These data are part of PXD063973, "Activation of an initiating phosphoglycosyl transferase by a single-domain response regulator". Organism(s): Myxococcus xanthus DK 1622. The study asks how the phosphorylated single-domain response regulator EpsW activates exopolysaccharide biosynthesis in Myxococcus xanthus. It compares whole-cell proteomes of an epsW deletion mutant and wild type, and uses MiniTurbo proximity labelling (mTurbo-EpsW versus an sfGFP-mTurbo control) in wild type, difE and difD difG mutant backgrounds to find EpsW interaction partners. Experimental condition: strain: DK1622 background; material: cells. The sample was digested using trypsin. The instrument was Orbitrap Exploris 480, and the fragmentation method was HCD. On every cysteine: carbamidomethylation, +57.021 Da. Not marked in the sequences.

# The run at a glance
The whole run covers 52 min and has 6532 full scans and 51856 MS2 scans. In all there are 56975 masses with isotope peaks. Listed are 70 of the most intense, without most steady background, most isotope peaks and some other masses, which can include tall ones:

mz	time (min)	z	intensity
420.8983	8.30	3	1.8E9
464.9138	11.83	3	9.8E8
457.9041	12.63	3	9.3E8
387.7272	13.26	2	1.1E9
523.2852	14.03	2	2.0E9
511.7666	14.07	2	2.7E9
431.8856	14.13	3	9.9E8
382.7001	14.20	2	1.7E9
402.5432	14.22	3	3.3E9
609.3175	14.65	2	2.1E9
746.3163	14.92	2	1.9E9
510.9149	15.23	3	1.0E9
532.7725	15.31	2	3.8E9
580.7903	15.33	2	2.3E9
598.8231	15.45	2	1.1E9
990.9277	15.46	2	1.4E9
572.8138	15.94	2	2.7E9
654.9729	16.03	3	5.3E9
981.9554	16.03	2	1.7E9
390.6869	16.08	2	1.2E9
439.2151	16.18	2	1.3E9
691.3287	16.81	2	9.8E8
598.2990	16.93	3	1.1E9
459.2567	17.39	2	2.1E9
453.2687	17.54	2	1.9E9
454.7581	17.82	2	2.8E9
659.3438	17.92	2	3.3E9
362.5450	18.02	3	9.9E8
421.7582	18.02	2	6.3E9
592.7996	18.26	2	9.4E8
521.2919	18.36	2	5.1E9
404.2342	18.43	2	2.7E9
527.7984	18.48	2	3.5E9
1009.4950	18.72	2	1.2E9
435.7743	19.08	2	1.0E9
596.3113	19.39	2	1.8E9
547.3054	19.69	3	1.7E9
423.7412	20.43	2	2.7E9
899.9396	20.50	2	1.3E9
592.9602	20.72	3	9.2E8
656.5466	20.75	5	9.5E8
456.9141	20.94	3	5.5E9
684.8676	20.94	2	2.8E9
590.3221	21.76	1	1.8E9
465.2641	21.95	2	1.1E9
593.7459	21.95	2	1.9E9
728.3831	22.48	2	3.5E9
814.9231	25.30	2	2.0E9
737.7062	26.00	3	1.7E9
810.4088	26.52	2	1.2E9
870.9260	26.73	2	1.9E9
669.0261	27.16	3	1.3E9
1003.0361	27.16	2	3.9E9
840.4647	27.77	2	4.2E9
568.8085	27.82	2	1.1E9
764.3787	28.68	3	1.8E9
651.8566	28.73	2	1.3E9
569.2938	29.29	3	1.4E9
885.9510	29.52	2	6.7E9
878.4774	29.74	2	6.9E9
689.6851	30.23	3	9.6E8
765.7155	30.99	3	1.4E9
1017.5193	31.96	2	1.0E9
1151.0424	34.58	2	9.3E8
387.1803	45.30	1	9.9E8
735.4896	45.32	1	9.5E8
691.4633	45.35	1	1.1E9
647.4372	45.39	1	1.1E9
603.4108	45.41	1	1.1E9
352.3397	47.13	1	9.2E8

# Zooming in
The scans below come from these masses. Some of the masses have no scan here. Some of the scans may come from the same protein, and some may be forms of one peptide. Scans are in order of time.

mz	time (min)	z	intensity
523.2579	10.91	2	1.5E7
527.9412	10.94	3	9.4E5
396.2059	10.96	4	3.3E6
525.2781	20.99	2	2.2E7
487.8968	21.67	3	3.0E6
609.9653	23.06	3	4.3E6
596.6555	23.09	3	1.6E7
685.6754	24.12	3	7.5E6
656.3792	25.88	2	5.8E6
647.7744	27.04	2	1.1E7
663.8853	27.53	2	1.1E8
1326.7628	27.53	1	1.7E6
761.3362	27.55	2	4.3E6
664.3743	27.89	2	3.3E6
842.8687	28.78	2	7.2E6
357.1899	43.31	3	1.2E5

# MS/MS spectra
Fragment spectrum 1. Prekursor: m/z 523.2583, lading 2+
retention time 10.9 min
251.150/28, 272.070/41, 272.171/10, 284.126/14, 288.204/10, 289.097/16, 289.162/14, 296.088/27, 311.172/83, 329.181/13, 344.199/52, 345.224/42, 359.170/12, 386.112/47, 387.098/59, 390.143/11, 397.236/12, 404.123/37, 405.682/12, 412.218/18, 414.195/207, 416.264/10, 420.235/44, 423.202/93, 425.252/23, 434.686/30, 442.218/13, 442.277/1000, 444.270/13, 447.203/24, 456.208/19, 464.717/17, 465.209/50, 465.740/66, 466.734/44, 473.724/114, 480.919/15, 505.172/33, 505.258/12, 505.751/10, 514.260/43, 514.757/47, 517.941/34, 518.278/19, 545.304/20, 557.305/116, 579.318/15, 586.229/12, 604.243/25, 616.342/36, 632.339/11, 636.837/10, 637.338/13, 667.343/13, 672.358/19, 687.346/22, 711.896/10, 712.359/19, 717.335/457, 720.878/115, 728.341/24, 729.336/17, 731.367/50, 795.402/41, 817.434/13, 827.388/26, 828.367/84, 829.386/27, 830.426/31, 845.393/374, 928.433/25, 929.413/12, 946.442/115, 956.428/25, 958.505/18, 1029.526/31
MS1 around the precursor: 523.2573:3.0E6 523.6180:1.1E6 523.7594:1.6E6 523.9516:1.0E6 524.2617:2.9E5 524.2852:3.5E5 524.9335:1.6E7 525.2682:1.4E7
Candidates:
1. VTQCDPGIR | 0.99
From: Elongation factor P (efp, Q1D0B7)
Ion assignments: 288.20 y2 | 289.10 internal-QC | 311.17 b3-H2O | 329.18 b3 | 345.22 y3 | 359.17 y6^2 | 390.14 internal-TQC | 404.12 internal-QCD | 414.20 y7-H2O^2 | 423.20 y7^2 | 425.25 y4-NH3 | 442.28 y4 | 464.72 y8-H2O^2 | 465.21 y8-NH3^2 | 473.72 y8^2 | 505.17 internal-TQCD | 557.31 y5 | 586.23 b5-H2O | 604.24 b5 | 717.34 y6 | 827.39 y7-H2O | 828.37 y7-NH3 | 845.39 y7 | 928.43 y8-H2O | 929.41 y8-NH3 | 946.44 y8
Probably mixed in: KPADKAQVDAELQR, charge 3, m/z 523.62; its peaks: 412.22 b4 | 416.26 y3 | 545.30 y4 | 616.34 y5 | 731.37 y6 | 1029.53 y9

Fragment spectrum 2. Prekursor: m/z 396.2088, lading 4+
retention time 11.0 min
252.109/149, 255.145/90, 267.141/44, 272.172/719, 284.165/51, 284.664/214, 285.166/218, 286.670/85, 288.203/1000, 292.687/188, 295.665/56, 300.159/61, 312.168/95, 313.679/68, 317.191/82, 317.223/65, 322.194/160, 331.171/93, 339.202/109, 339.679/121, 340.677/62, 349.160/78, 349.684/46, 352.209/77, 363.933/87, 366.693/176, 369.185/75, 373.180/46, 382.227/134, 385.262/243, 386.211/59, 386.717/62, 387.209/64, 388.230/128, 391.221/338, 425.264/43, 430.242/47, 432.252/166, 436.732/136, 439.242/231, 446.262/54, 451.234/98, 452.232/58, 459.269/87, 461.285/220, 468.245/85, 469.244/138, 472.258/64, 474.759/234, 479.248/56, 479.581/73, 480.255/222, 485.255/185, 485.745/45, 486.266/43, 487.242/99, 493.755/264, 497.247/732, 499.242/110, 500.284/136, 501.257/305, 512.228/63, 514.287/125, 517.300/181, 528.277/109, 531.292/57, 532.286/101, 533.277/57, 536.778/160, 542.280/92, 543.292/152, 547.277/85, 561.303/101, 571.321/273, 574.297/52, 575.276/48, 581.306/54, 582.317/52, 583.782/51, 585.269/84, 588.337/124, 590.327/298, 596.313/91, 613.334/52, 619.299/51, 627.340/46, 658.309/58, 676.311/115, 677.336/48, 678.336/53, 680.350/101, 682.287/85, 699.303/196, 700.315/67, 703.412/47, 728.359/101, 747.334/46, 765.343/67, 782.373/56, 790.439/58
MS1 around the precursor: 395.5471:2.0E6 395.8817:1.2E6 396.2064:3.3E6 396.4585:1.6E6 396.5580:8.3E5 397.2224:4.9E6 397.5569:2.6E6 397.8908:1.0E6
Candidates:
1. GARPDVNTRDPDIR | 0.99
From: THUMP domain/methyltransferase domain protein (MXAN_1458, Q1DCA8)
Ion assignments: 285.17 b3 | 288.20 y2 | 369.19 internal-RPD | 373.18 internal-TRD | 386.21 y6^2 | 436.73 y7^2 | 485.26 y12^3 | 493.76 y8^2 | 497.25 b5 | 500.28 y4 | 543.29 y9^2 | 596.31 b6

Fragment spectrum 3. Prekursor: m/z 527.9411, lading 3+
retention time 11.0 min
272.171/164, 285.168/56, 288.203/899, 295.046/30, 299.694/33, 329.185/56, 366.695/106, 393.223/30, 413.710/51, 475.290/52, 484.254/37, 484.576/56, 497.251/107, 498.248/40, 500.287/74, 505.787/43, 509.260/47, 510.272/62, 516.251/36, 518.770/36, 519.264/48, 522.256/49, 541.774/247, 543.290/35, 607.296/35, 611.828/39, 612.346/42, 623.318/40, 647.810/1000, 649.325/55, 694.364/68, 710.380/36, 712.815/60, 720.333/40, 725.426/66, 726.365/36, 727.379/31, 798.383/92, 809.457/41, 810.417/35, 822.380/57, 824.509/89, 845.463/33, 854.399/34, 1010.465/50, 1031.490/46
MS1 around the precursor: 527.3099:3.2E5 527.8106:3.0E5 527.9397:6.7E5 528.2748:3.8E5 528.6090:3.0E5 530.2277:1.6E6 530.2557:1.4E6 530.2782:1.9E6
The same neutral mass as scan 2, in a different charge state and at about the same time. Shared peaks include that scan's b3, b5, y2, y4 and y9^2.
Candidates:
1. GARPDVNTRDPDIR | 0.90
From: THUMP domain/methyltransferase domain protein (MXAN_1458, Q1DCA8)
Ion assignments: 285.17 b3 | 288.20 y2 | 484.25 b9^2 | 497.25 b5 | 500.29 y4 | 522.26 p-NH3^3 | 541.77 b10^2 | 543.29 y9^2 | 647.81 b12^2 | 649.33 y11^2 | 727.38 y12^2

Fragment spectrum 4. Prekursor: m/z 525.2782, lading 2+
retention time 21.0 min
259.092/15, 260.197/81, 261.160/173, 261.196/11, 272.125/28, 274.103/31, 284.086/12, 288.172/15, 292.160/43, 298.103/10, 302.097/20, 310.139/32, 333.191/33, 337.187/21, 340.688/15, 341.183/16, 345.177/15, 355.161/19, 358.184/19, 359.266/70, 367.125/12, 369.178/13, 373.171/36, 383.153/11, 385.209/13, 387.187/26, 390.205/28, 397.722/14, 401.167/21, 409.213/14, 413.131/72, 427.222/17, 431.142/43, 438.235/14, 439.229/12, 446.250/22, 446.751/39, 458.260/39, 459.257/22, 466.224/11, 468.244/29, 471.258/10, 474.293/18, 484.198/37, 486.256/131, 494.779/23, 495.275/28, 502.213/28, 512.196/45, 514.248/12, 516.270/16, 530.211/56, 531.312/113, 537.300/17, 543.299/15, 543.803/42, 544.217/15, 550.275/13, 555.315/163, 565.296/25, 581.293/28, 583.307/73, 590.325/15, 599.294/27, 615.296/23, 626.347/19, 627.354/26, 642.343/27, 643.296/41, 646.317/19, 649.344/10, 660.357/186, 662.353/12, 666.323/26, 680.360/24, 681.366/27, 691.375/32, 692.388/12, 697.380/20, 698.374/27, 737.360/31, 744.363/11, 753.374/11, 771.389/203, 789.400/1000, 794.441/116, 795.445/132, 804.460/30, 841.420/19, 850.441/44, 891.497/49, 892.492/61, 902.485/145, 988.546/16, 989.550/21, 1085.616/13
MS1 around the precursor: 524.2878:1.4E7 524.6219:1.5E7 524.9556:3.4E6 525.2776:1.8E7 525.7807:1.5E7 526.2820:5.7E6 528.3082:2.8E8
Candidates:
1. FIEEGDVLK | 0.99
From: Elongation factor P (efp, Q1D0B7)
Ion assignments: 259.09 internal-EE | 260.20 y2 | 261.16 b2 | 272.13 internal-GDV | 284.09 internal-EGD-H2O | 302.10 internal-EGD | 359.27 y3 | 385.21 internal-GDVL | 390.21 b3 | 401.17 internal-EGDV | 431.14 internal-EEGD | 474.29 y4 | 516.27 p-H2O^2 | 531.31 y5 | 642.34 y6-H2O | 660.36 y6 | 771.39 y7-H2O | 789.40 y7 | 902.49 y8

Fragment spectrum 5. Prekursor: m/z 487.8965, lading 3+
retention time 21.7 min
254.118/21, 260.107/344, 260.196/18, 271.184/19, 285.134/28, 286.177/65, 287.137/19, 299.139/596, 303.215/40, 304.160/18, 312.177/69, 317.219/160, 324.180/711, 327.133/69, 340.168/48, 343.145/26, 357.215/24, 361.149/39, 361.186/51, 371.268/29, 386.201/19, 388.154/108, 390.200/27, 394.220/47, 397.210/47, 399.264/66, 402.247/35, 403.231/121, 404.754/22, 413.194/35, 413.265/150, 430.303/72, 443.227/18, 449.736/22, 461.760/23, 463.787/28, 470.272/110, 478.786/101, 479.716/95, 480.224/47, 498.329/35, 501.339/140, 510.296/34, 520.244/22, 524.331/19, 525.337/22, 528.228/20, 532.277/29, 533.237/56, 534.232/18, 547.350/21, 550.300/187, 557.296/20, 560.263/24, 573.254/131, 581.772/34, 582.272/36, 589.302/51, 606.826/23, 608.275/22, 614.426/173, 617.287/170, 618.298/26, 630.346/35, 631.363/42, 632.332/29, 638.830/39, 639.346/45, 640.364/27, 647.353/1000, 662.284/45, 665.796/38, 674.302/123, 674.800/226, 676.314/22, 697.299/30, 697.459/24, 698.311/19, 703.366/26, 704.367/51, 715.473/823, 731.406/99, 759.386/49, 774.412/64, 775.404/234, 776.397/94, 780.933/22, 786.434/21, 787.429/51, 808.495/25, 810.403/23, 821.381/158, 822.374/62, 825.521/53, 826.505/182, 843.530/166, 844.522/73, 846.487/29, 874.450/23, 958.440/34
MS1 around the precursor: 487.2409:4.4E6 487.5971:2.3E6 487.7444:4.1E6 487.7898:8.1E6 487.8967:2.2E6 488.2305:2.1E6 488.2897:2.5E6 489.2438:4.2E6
Candidates:
1. LDAGFHFTPDEGR | 0.90
From: Glycerophosphoryl diester phosphodiesterase family protein (MXAN_2592, Q1D962)
Ion assignments: 287.14 y5^2 | 361.19 y3 | 479.72 y8^2 | 573.25 y5 | 581.77 y10^2 | 582.27 y10^2 M+1 | 608.28 y11-H2O^2 | 617.29 y11^2 | 665.80 y12-H2O^2 | 674.30 y6 | 674.80 y12^2 | 821.38 y7 | 958.44 y8

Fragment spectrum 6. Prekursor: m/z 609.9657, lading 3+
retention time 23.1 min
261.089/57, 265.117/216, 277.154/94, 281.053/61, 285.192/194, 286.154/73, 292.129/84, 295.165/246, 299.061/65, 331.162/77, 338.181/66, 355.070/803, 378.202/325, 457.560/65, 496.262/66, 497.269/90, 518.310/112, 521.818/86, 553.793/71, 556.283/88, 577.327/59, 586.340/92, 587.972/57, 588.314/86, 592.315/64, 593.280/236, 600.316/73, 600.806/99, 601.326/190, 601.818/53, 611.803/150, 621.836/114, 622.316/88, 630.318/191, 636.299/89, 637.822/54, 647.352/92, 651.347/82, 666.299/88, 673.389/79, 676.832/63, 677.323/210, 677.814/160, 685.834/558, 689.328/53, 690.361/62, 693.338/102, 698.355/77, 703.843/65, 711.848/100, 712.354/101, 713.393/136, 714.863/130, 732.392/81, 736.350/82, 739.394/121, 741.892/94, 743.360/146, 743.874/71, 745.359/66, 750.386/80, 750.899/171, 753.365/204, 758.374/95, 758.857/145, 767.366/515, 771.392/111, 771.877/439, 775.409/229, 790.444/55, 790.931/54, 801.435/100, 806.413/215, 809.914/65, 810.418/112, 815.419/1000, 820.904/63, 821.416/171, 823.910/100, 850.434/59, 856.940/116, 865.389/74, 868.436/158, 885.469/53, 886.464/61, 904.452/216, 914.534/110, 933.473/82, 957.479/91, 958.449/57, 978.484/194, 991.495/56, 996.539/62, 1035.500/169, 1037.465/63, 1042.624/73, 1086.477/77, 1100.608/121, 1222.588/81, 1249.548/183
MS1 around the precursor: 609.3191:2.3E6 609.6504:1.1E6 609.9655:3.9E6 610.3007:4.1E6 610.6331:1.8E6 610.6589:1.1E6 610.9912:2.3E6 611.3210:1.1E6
Candidates:
1. VGKPDIEEKDMQYLY | 0.99
From: Elongation factor P (efp, Q1D0B7)
Ion assignments: 277.15 y2-H2O | 285.19 b3 | 295.17 y2 | 497.27 b5 | 556.28 b10^2 | 676.83 b12-H2O^2 | 677.32 b12-NH3^2 | 685.83 b12^2 | 739.39 b7 | 758.37 b13-H2O^2 | 758.86 b13-NH3^2 | 767.37 b13^2 | 823.91 b14^2 | 850.43 b8-H2O | 868.44 b8 | 996.54 b9

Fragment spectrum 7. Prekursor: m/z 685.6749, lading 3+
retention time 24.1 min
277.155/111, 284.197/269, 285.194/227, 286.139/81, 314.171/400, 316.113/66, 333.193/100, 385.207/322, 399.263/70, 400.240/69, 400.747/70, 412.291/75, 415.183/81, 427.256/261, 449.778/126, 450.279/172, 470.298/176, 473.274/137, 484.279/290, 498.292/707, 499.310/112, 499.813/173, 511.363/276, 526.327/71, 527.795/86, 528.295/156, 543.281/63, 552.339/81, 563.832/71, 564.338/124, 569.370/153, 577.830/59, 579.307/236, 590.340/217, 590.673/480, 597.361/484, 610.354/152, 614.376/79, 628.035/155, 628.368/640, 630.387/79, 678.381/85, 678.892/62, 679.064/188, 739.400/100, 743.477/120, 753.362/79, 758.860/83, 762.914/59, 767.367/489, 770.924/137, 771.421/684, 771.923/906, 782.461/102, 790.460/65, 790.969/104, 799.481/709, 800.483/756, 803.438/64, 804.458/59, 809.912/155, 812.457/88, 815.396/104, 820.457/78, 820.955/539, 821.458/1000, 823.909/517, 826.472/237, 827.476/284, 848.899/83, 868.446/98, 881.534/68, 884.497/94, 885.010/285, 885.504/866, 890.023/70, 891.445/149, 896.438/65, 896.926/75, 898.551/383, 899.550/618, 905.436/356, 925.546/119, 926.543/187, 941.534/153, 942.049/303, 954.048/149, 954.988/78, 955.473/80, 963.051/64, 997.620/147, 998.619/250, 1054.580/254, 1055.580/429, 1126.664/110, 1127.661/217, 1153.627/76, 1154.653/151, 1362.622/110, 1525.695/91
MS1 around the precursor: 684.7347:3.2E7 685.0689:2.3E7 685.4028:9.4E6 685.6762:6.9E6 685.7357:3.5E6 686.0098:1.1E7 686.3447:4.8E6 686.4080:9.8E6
Against scan 6, this peptide measures about 227.13 Da heavier. Recurring here: scan 6's b3, b7, b8, b13^2 and b14^2.
Candidates:
1. VGKPDIEEKDMQYLYVQ | 0.80
From: Elongation factor P (efp, Q1D0B7), if the peptide is right
Ion assignments: 285.19 b3 | 610.35 b6 | 739.40 b7 | 758.86 b13-NH3^2 | 767.37 b13^2 | 815.40 b14-NH3^2 | 823.91 b14^2 | 868.45 b8 | 896.44 b15-H2O^2 | 896.93 b15-NH3^2 | 905.44 b15^2 | 954.99 b16^2

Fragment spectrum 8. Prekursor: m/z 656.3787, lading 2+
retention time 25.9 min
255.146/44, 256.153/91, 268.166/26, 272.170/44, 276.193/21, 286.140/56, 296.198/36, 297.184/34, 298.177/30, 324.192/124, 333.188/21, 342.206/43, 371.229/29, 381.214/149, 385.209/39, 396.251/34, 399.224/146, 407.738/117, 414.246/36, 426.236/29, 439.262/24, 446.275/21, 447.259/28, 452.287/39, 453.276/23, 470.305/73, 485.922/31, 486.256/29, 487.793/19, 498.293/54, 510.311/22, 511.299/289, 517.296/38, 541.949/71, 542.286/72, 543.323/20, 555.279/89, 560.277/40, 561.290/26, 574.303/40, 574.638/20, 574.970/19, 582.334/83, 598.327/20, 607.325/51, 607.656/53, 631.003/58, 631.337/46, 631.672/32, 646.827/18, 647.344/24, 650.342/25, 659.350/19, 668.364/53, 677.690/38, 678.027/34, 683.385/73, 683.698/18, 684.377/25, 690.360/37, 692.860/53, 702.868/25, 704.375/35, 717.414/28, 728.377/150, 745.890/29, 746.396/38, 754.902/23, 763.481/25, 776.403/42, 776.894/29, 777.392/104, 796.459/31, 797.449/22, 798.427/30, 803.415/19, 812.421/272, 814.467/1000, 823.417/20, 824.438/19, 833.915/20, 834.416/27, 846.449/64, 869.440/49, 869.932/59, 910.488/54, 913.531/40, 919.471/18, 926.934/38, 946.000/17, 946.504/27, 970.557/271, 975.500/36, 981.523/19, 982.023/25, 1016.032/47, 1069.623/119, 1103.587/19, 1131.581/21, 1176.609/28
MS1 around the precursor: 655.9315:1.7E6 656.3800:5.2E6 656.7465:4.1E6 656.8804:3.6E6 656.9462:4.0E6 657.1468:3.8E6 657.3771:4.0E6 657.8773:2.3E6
Candidates:
1. ELVGVPTVQEIK | 0.99
From: Uncharacterized protein (MXAN_3776, Q1D5W5)
Ion assignments: 298.18 internal-VPT | 324.19 b3-H2O | 342.21 b3 | 371.23 y3-H2O | 381.21 b4-H2O | 399.22 b4 | 407.74 y7^2 | 426.24 internal-PTVQ | 498.29 b5 | 517.30 y4 | 555.28 internal-PTVQE | 668.36 internal-PTVQEI | 717.41 y6 | 796.46 y7-H2O | 814.47 y7 | 913.53 y8 | 970.56 y9 | 1069.62 y10
Probably mixed in: RGQGPETTIVHHAAPAPVAASVGVEYTAPAAPR, charge 5, m/z 656.55; its peaks: 272.17 y2 | 414.25 y4 | 511.30 y5 | 582.33 y6 | 683.39 y7 | 846.45 y8 | 1131.58 y11 | 1176.61 b11

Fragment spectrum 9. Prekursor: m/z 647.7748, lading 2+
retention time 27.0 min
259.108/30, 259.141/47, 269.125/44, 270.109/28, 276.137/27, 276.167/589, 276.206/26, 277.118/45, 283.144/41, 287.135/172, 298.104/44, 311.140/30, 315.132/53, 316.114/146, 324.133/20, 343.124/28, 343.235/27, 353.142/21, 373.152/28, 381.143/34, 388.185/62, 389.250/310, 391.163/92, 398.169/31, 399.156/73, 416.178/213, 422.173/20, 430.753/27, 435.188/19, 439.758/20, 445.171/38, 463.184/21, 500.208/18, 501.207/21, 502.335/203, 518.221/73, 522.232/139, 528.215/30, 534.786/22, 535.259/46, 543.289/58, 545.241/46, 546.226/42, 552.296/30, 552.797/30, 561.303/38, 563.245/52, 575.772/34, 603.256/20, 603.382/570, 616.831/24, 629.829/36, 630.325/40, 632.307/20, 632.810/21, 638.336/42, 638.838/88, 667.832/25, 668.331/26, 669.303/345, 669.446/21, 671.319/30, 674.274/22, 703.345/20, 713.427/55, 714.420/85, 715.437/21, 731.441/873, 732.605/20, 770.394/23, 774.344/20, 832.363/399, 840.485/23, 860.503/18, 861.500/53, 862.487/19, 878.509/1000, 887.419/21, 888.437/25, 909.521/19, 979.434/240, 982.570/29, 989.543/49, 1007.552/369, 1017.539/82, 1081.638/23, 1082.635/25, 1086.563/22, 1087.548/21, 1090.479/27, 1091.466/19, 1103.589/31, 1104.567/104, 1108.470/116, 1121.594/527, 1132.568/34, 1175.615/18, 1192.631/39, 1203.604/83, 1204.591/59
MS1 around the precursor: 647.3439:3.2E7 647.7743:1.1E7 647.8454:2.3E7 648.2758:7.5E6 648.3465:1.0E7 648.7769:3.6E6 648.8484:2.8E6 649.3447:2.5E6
Candidates:
1. GEEFYFMDTR | 0.99
From: Elongation factor P (efp, Q1D0B7)
Ion assignments: 259.14 y2-NH3 | 276.17 y2 | 298.10 b3-H2O | 316.11 b3 | 435.19 a4 | 445.17 b4-H2O | 463.18 b4 | 522.23 y4 | 546.23 y8-NH3^2 | 669.30 y5 | 832.36 y6 | 979.43 y7 | 1090.48 y8-H2O | 1108.47 y8

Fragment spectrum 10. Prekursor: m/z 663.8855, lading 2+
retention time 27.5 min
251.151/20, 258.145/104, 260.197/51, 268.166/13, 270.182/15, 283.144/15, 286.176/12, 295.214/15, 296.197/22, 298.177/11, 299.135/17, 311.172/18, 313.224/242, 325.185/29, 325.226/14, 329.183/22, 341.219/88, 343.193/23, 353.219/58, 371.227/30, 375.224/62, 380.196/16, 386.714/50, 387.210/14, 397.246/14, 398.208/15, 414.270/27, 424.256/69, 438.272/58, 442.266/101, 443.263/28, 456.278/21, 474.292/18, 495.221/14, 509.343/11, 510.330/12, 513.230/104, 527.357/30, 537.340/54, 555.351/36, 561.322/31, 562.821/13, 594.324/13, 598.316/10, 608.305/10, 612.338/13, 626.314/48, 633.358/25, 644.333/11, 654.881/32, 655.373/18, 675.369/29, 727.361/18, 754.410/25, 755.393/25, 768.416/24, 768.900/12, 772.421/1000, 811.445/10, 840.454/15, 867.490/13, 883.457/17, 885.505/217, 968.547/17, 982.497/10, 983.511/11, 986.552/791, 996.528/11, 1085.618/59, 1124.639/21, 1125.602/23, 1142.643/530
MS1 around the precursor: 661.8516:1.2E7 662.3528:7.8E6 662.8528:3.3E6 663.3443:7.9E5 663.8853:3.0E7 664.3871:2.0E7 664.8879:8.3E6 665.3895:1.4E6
Candidates:
1. AIGVTLPNSVDLK | 0.99
From: Elongation factor P (efp, Q1D0B7)
Ion assignments: 258.15 internal-GVT | 260.20 y2 | 270.18 internal-IGV | 299.14 internal-PNS | 313.22 a4 | 325.19 internal-LPN | 329.18 y6-H2O^2 | 341.22 b4 | 371.23 internal-IGVT | 375.22 y3 | 386.71 y7^2 | 414.27 a5 | 424.26 b5-H2O | 442.27 b5 | 456.28 y4-H2O | 474.29 y4 | 513.23 internal-PNSVD | 527.36 a6 | 537.34 b6-H2O | 555.35 b6 | 561.32 y5 | 562.82 y11-H2O^2 | 626.31 internal-PNSVDL | 654.88 p-H2O^2 | 655.37 p-NH3^2 | 675.37 y6 | 754.41 y7-H2O | 755.39 y7-NH3 | 772.42 y7 | 867.49 y8-H2O | 885.51 y8 | 968.55 y9-H2O | 986.55 y9 | 1085.62 y10 | 1124.64 y11-H2O | 1142.64 y11

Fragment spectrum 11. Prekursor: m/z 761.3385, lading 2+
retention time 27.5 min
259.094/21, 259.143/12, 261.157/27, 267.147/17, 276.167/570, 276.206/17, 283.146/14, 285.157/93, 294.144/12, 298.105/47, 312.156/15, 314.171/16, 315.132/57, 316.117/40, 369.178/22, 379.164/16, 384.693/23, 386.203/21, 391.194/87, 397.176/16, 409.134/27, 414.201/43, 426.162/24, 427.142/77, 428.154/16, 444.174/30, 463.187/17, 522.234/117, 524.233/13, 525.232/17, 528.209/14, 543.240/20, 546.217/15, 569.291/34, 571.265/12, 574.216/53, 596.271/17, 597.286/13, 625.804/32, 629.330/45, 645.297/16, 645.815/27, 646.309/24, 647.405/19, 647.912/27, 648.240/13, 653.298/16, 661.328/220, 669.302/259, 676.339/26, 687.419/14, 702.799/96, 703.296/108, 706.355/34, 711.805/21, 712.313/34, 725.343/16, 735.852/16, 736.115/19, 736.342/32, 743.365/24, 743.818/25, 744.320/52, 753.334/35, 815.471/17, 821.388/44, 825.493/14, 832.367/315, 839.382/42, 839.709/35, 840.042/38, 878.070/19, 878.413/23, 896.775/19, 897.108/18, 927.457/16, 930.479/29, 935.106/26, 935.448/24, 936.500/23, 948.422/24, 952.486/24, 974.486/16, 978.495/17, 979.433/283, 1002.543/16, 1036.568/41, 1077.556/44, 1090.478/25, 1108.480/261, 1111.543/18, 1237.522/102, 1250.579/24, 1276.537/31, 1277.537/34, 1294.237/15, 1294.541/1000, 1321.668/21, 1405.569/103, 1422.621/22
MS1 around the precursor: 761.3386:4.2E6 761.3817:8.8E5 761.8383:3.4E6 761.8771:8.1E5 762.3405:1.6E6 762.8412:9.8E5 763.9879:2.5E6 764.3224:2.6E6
Against scan 9, this peptide measures about 227.13 Da heavier. Shared peaks include that scan's y2, y4, y5, y6, y7 and y8. Shifted by that mass: scan 9's b3 to 543.24 (b5 here).
Candidates:
1. VQGEEFYFMDTR | 0.99
From: Elongation factor P (efp, Q1D0B7)
Ion assignments: 259.09 internal-EE | 259.14 y2-NH3 | 267.15 b3-H2O | 276.17 y2 | 285.16 b3 | 298.11 internal-GEE-H2O | 315.13 internal-QGE | 316.12 internal-GEE | 386.20 a4 | 391.19 y3 | 397.18 b4-NH3 | 414.20 b4 | 444.17 internal-QGEE | 522.23 y4 | 525.23 b5-H2O | 543.24 b5 | 669.30 y5 | 702.80 y11-H2O^2 | 703.30 y11-NH3^2 | 711.81 y11^2 | 712.31 y11^2 M+1 | 832.37 y6 | 979.43 y7 | 1090.48 y8-H2O | 1108.48 y8 | 1237.52 y9 | 1276.54 y10-H2O | 1277.54 y10-H2O M+1 | 1294.54 y10 | 1405.57 y11-NH3

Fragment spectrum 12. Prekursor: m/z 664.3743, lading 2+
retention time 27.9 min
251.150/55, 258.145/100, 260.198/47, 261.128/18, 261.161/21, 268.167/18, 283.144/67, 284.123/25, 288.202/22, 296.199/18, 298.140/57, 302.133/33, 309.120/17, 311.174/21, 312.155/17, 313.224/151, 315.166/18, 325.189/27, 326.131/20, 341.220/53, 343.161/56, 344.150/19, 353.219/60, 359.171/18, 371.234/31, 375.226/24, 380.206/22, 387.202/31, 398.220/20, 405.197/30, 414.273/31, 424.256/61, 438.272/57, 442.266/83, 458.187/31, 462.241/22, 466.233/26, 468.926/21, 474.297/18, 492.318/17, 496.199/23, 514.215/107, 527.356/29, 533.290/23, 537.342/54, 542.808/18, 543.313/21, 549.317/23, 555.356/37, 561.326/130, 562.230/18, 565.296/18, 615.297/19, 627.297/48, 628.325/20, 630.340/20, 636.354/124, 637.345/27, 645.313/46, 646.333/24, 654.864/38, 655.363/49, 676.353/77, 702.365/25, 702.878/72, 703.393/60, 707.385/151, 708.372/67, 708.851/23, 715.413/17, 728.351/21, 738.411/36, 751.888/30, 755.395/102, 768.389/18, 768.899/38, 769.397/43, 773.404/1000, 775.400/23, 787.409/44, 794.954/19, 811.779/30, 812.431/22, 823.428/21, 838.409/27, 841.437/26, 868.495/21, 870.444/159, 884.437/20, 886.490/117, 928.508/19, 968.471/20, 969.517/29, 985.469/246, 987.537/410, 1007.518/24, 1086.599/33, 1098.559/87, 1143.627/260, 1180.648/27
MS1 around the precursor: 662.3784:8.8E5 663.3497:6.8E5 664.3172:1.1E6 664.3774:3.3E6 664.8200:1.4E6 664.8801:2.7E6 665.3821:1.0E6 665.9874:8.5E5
Against scan 10, the neutral mass is about 0.98 Da heavier. Recurring here: that scan's b4, b5, b6, y2, y3, y4 and y5. Moved by the same mass, divided by the ion's charge: scan 10's y6 to 676.35, y7 to 773.40, y7^2 to 387.20, y8 to 886.49, y9 to 987.54.
Candidates:
1. AIGVTLPN(deam)SVDLK | 0.99
From: Elongation factor P (efp, Q1D0B7)
Ion assignments: 258.15 internal-GVT | 260.20 y2 | 284.12 internal-N(deam)SV-H2O | 302.13 internal-N(deam)SV | 313.22 a4 | 341.22 b4 | 375.23 y3 | 387.20 y7^2 | 414.27 a5 | 424.26 b5-H2O | 442.27 b5 | 474.30 y4 | 514.22 internal-PN(deam)SVD | 527.36 a6 | 537.34 b6-H2O | 543.31 y5-H2O | 555.36 b6 | 561.33 y5 | 627.30 internal-PN(deam)SVDL | 676.35 y6 | 755.40 y7-H2O | 773.40 y7 | 886.49 y8 | 987.54 y9 | 1086.60 y10 | 1143.63 y11

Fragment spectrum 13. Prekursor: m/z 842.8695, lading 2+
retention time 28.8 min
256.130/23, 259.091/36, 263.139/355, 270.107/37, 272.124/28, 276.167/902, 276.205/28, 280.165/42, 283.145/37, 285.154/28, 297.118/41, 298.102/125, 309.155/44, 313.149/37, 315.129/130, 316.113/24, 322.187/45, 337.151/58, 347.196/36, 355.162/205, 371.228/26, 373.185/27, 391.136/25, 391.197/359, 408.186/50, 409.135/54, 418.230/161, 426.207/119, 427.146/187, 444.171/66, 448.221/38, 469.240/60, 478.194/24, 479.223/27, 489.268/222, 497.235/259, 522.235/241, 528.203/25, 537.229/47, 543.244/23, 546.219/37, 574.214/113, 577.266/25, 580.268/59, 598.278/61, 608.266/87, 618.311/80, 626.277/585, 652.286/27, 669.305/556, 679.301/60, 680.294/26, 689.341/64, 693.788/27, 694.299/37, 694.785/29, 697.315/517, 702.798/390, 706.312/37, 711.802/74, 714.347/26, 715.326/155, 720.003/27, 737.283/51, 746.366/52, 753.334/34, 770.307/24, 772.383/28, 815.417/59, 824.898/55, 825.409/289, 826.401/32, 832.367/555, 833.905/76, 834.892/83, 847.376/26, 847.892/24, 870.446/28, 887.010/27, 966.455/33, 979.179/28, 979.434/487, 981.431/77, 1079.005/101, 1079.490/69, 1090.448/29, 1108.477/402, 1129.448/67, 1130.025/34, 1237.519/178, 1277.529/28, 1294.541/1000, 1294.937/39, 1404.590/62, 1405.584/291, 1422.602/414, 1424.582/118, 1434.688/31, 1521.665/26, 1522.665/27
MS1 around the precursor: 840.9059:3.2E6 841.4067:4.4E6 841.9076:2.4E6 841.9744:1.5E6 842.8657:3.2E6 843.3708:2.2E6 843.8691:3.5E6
Relative to scan 11, the neutral mass is about 163.06 Da heavier. Recurring here: scan 11's y2, y4, y5, y6, y7, y8, y9 and y11^2. Moved by the same mass: scan 11's b3 to 448.22 (b4 here), b4 to 577.27 (b5 here), b5 to 706.31 (b6 here).
Candidates:
1. YVQGEEFYFMDTR | 0.99
From: Elongation factor P (efp, Q1D0B7)
Ion assignments: 259.09 internal-EE | 263.14 b2 | 276.17 y2 | 285.15 internal-VQG | 297.12 internal-QGE-H2O | 298.10 internal-GEE-H2O | 315.13 internal-QGE | 316.11 internal-GEE | 373.19 b3-H2O | 391.20 b3 | 444.17 internal-QGEE | 448.22 b4 | 522.24 y4 | 577.27 b5 | 669.31 y5 | 702.80 y11-H2O^2 | 706.31 b6 | 711.80 y11^2 | 832.37 y6 | 979.43 y7 | 1108.48 y8 | 1237.52 y9 | 1277.53 b10-NH3 | 1294.54 b10 | 1404.59 y11-H2O | 1405.58 y11-NH3 | 1422.60 y11 | 1521.67 y12 | 1522.67 y12 M+1

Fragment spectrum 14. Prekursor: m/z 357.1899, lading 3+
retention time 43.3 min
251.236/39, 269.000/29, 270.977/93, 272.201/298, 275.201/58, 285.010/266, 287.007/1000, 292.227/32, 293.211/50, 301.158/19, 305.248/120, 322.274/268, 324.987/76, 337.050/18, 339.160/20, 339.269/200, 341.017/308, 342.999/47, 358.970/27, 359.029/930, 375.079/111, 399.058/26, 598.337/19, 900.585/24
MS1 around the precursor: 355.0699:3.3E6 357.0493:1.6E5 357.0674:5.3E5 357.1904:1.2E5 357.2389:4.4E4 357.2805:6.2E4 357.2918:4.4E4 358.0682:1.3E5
Candidates: none found

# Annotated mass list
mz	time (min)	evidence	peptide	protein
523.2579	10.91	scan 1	VTQCDPGIR	efp
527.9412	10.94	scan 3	GARPDVNTRDPDIR	THUMP domain/methyltransferase domain protein (Q1DCA8)
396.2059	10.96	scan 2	GARPDVNTRDPDIR	THUMP domain/methyltransferase domain protein (Q1DCA8)
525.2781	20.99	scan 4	FIEEGDVLK	efp
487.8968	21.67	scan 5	LDAGFHFTPDEGR	Glycerophosphoryl diester phosphodiesterase family protein (Q1D962)
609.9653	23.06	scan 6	VGKPDIEEKDMQYLY	efp
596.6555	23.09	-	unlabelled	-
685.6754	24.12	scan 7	VGKPDIEEKDMQYLYVQ (uncertain)	efp, if the peptide is right
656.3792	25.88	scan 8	ELVGVPTVQEIK	Uncharacterized protein (Q1D5W5)
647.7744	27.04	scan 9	GEEFYFMDTR	efp
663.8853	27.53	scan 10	AIGVTLPNSVDLK	efp
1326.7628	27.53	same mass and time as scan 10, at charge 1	AIGVTLPNSVDLK	efp
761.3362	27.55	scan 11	VQGEEFYFMDTR	efp
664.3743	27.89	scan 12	AIGVTLPN(deam)SVDLK	efp
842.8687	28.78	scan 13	YVQGEEFYFMDTR	efp
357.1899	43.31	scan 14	unlabelled	-

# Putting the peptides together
- Scans 1, 4, 6, 9, 10, 11, 12 and 13: 7 peptides of Elongation factor P (efp, Q1D0B7). These scans cover residues 63-89, 123-144 and 168-176 of its 192 residues. Scan 7 may belong here too.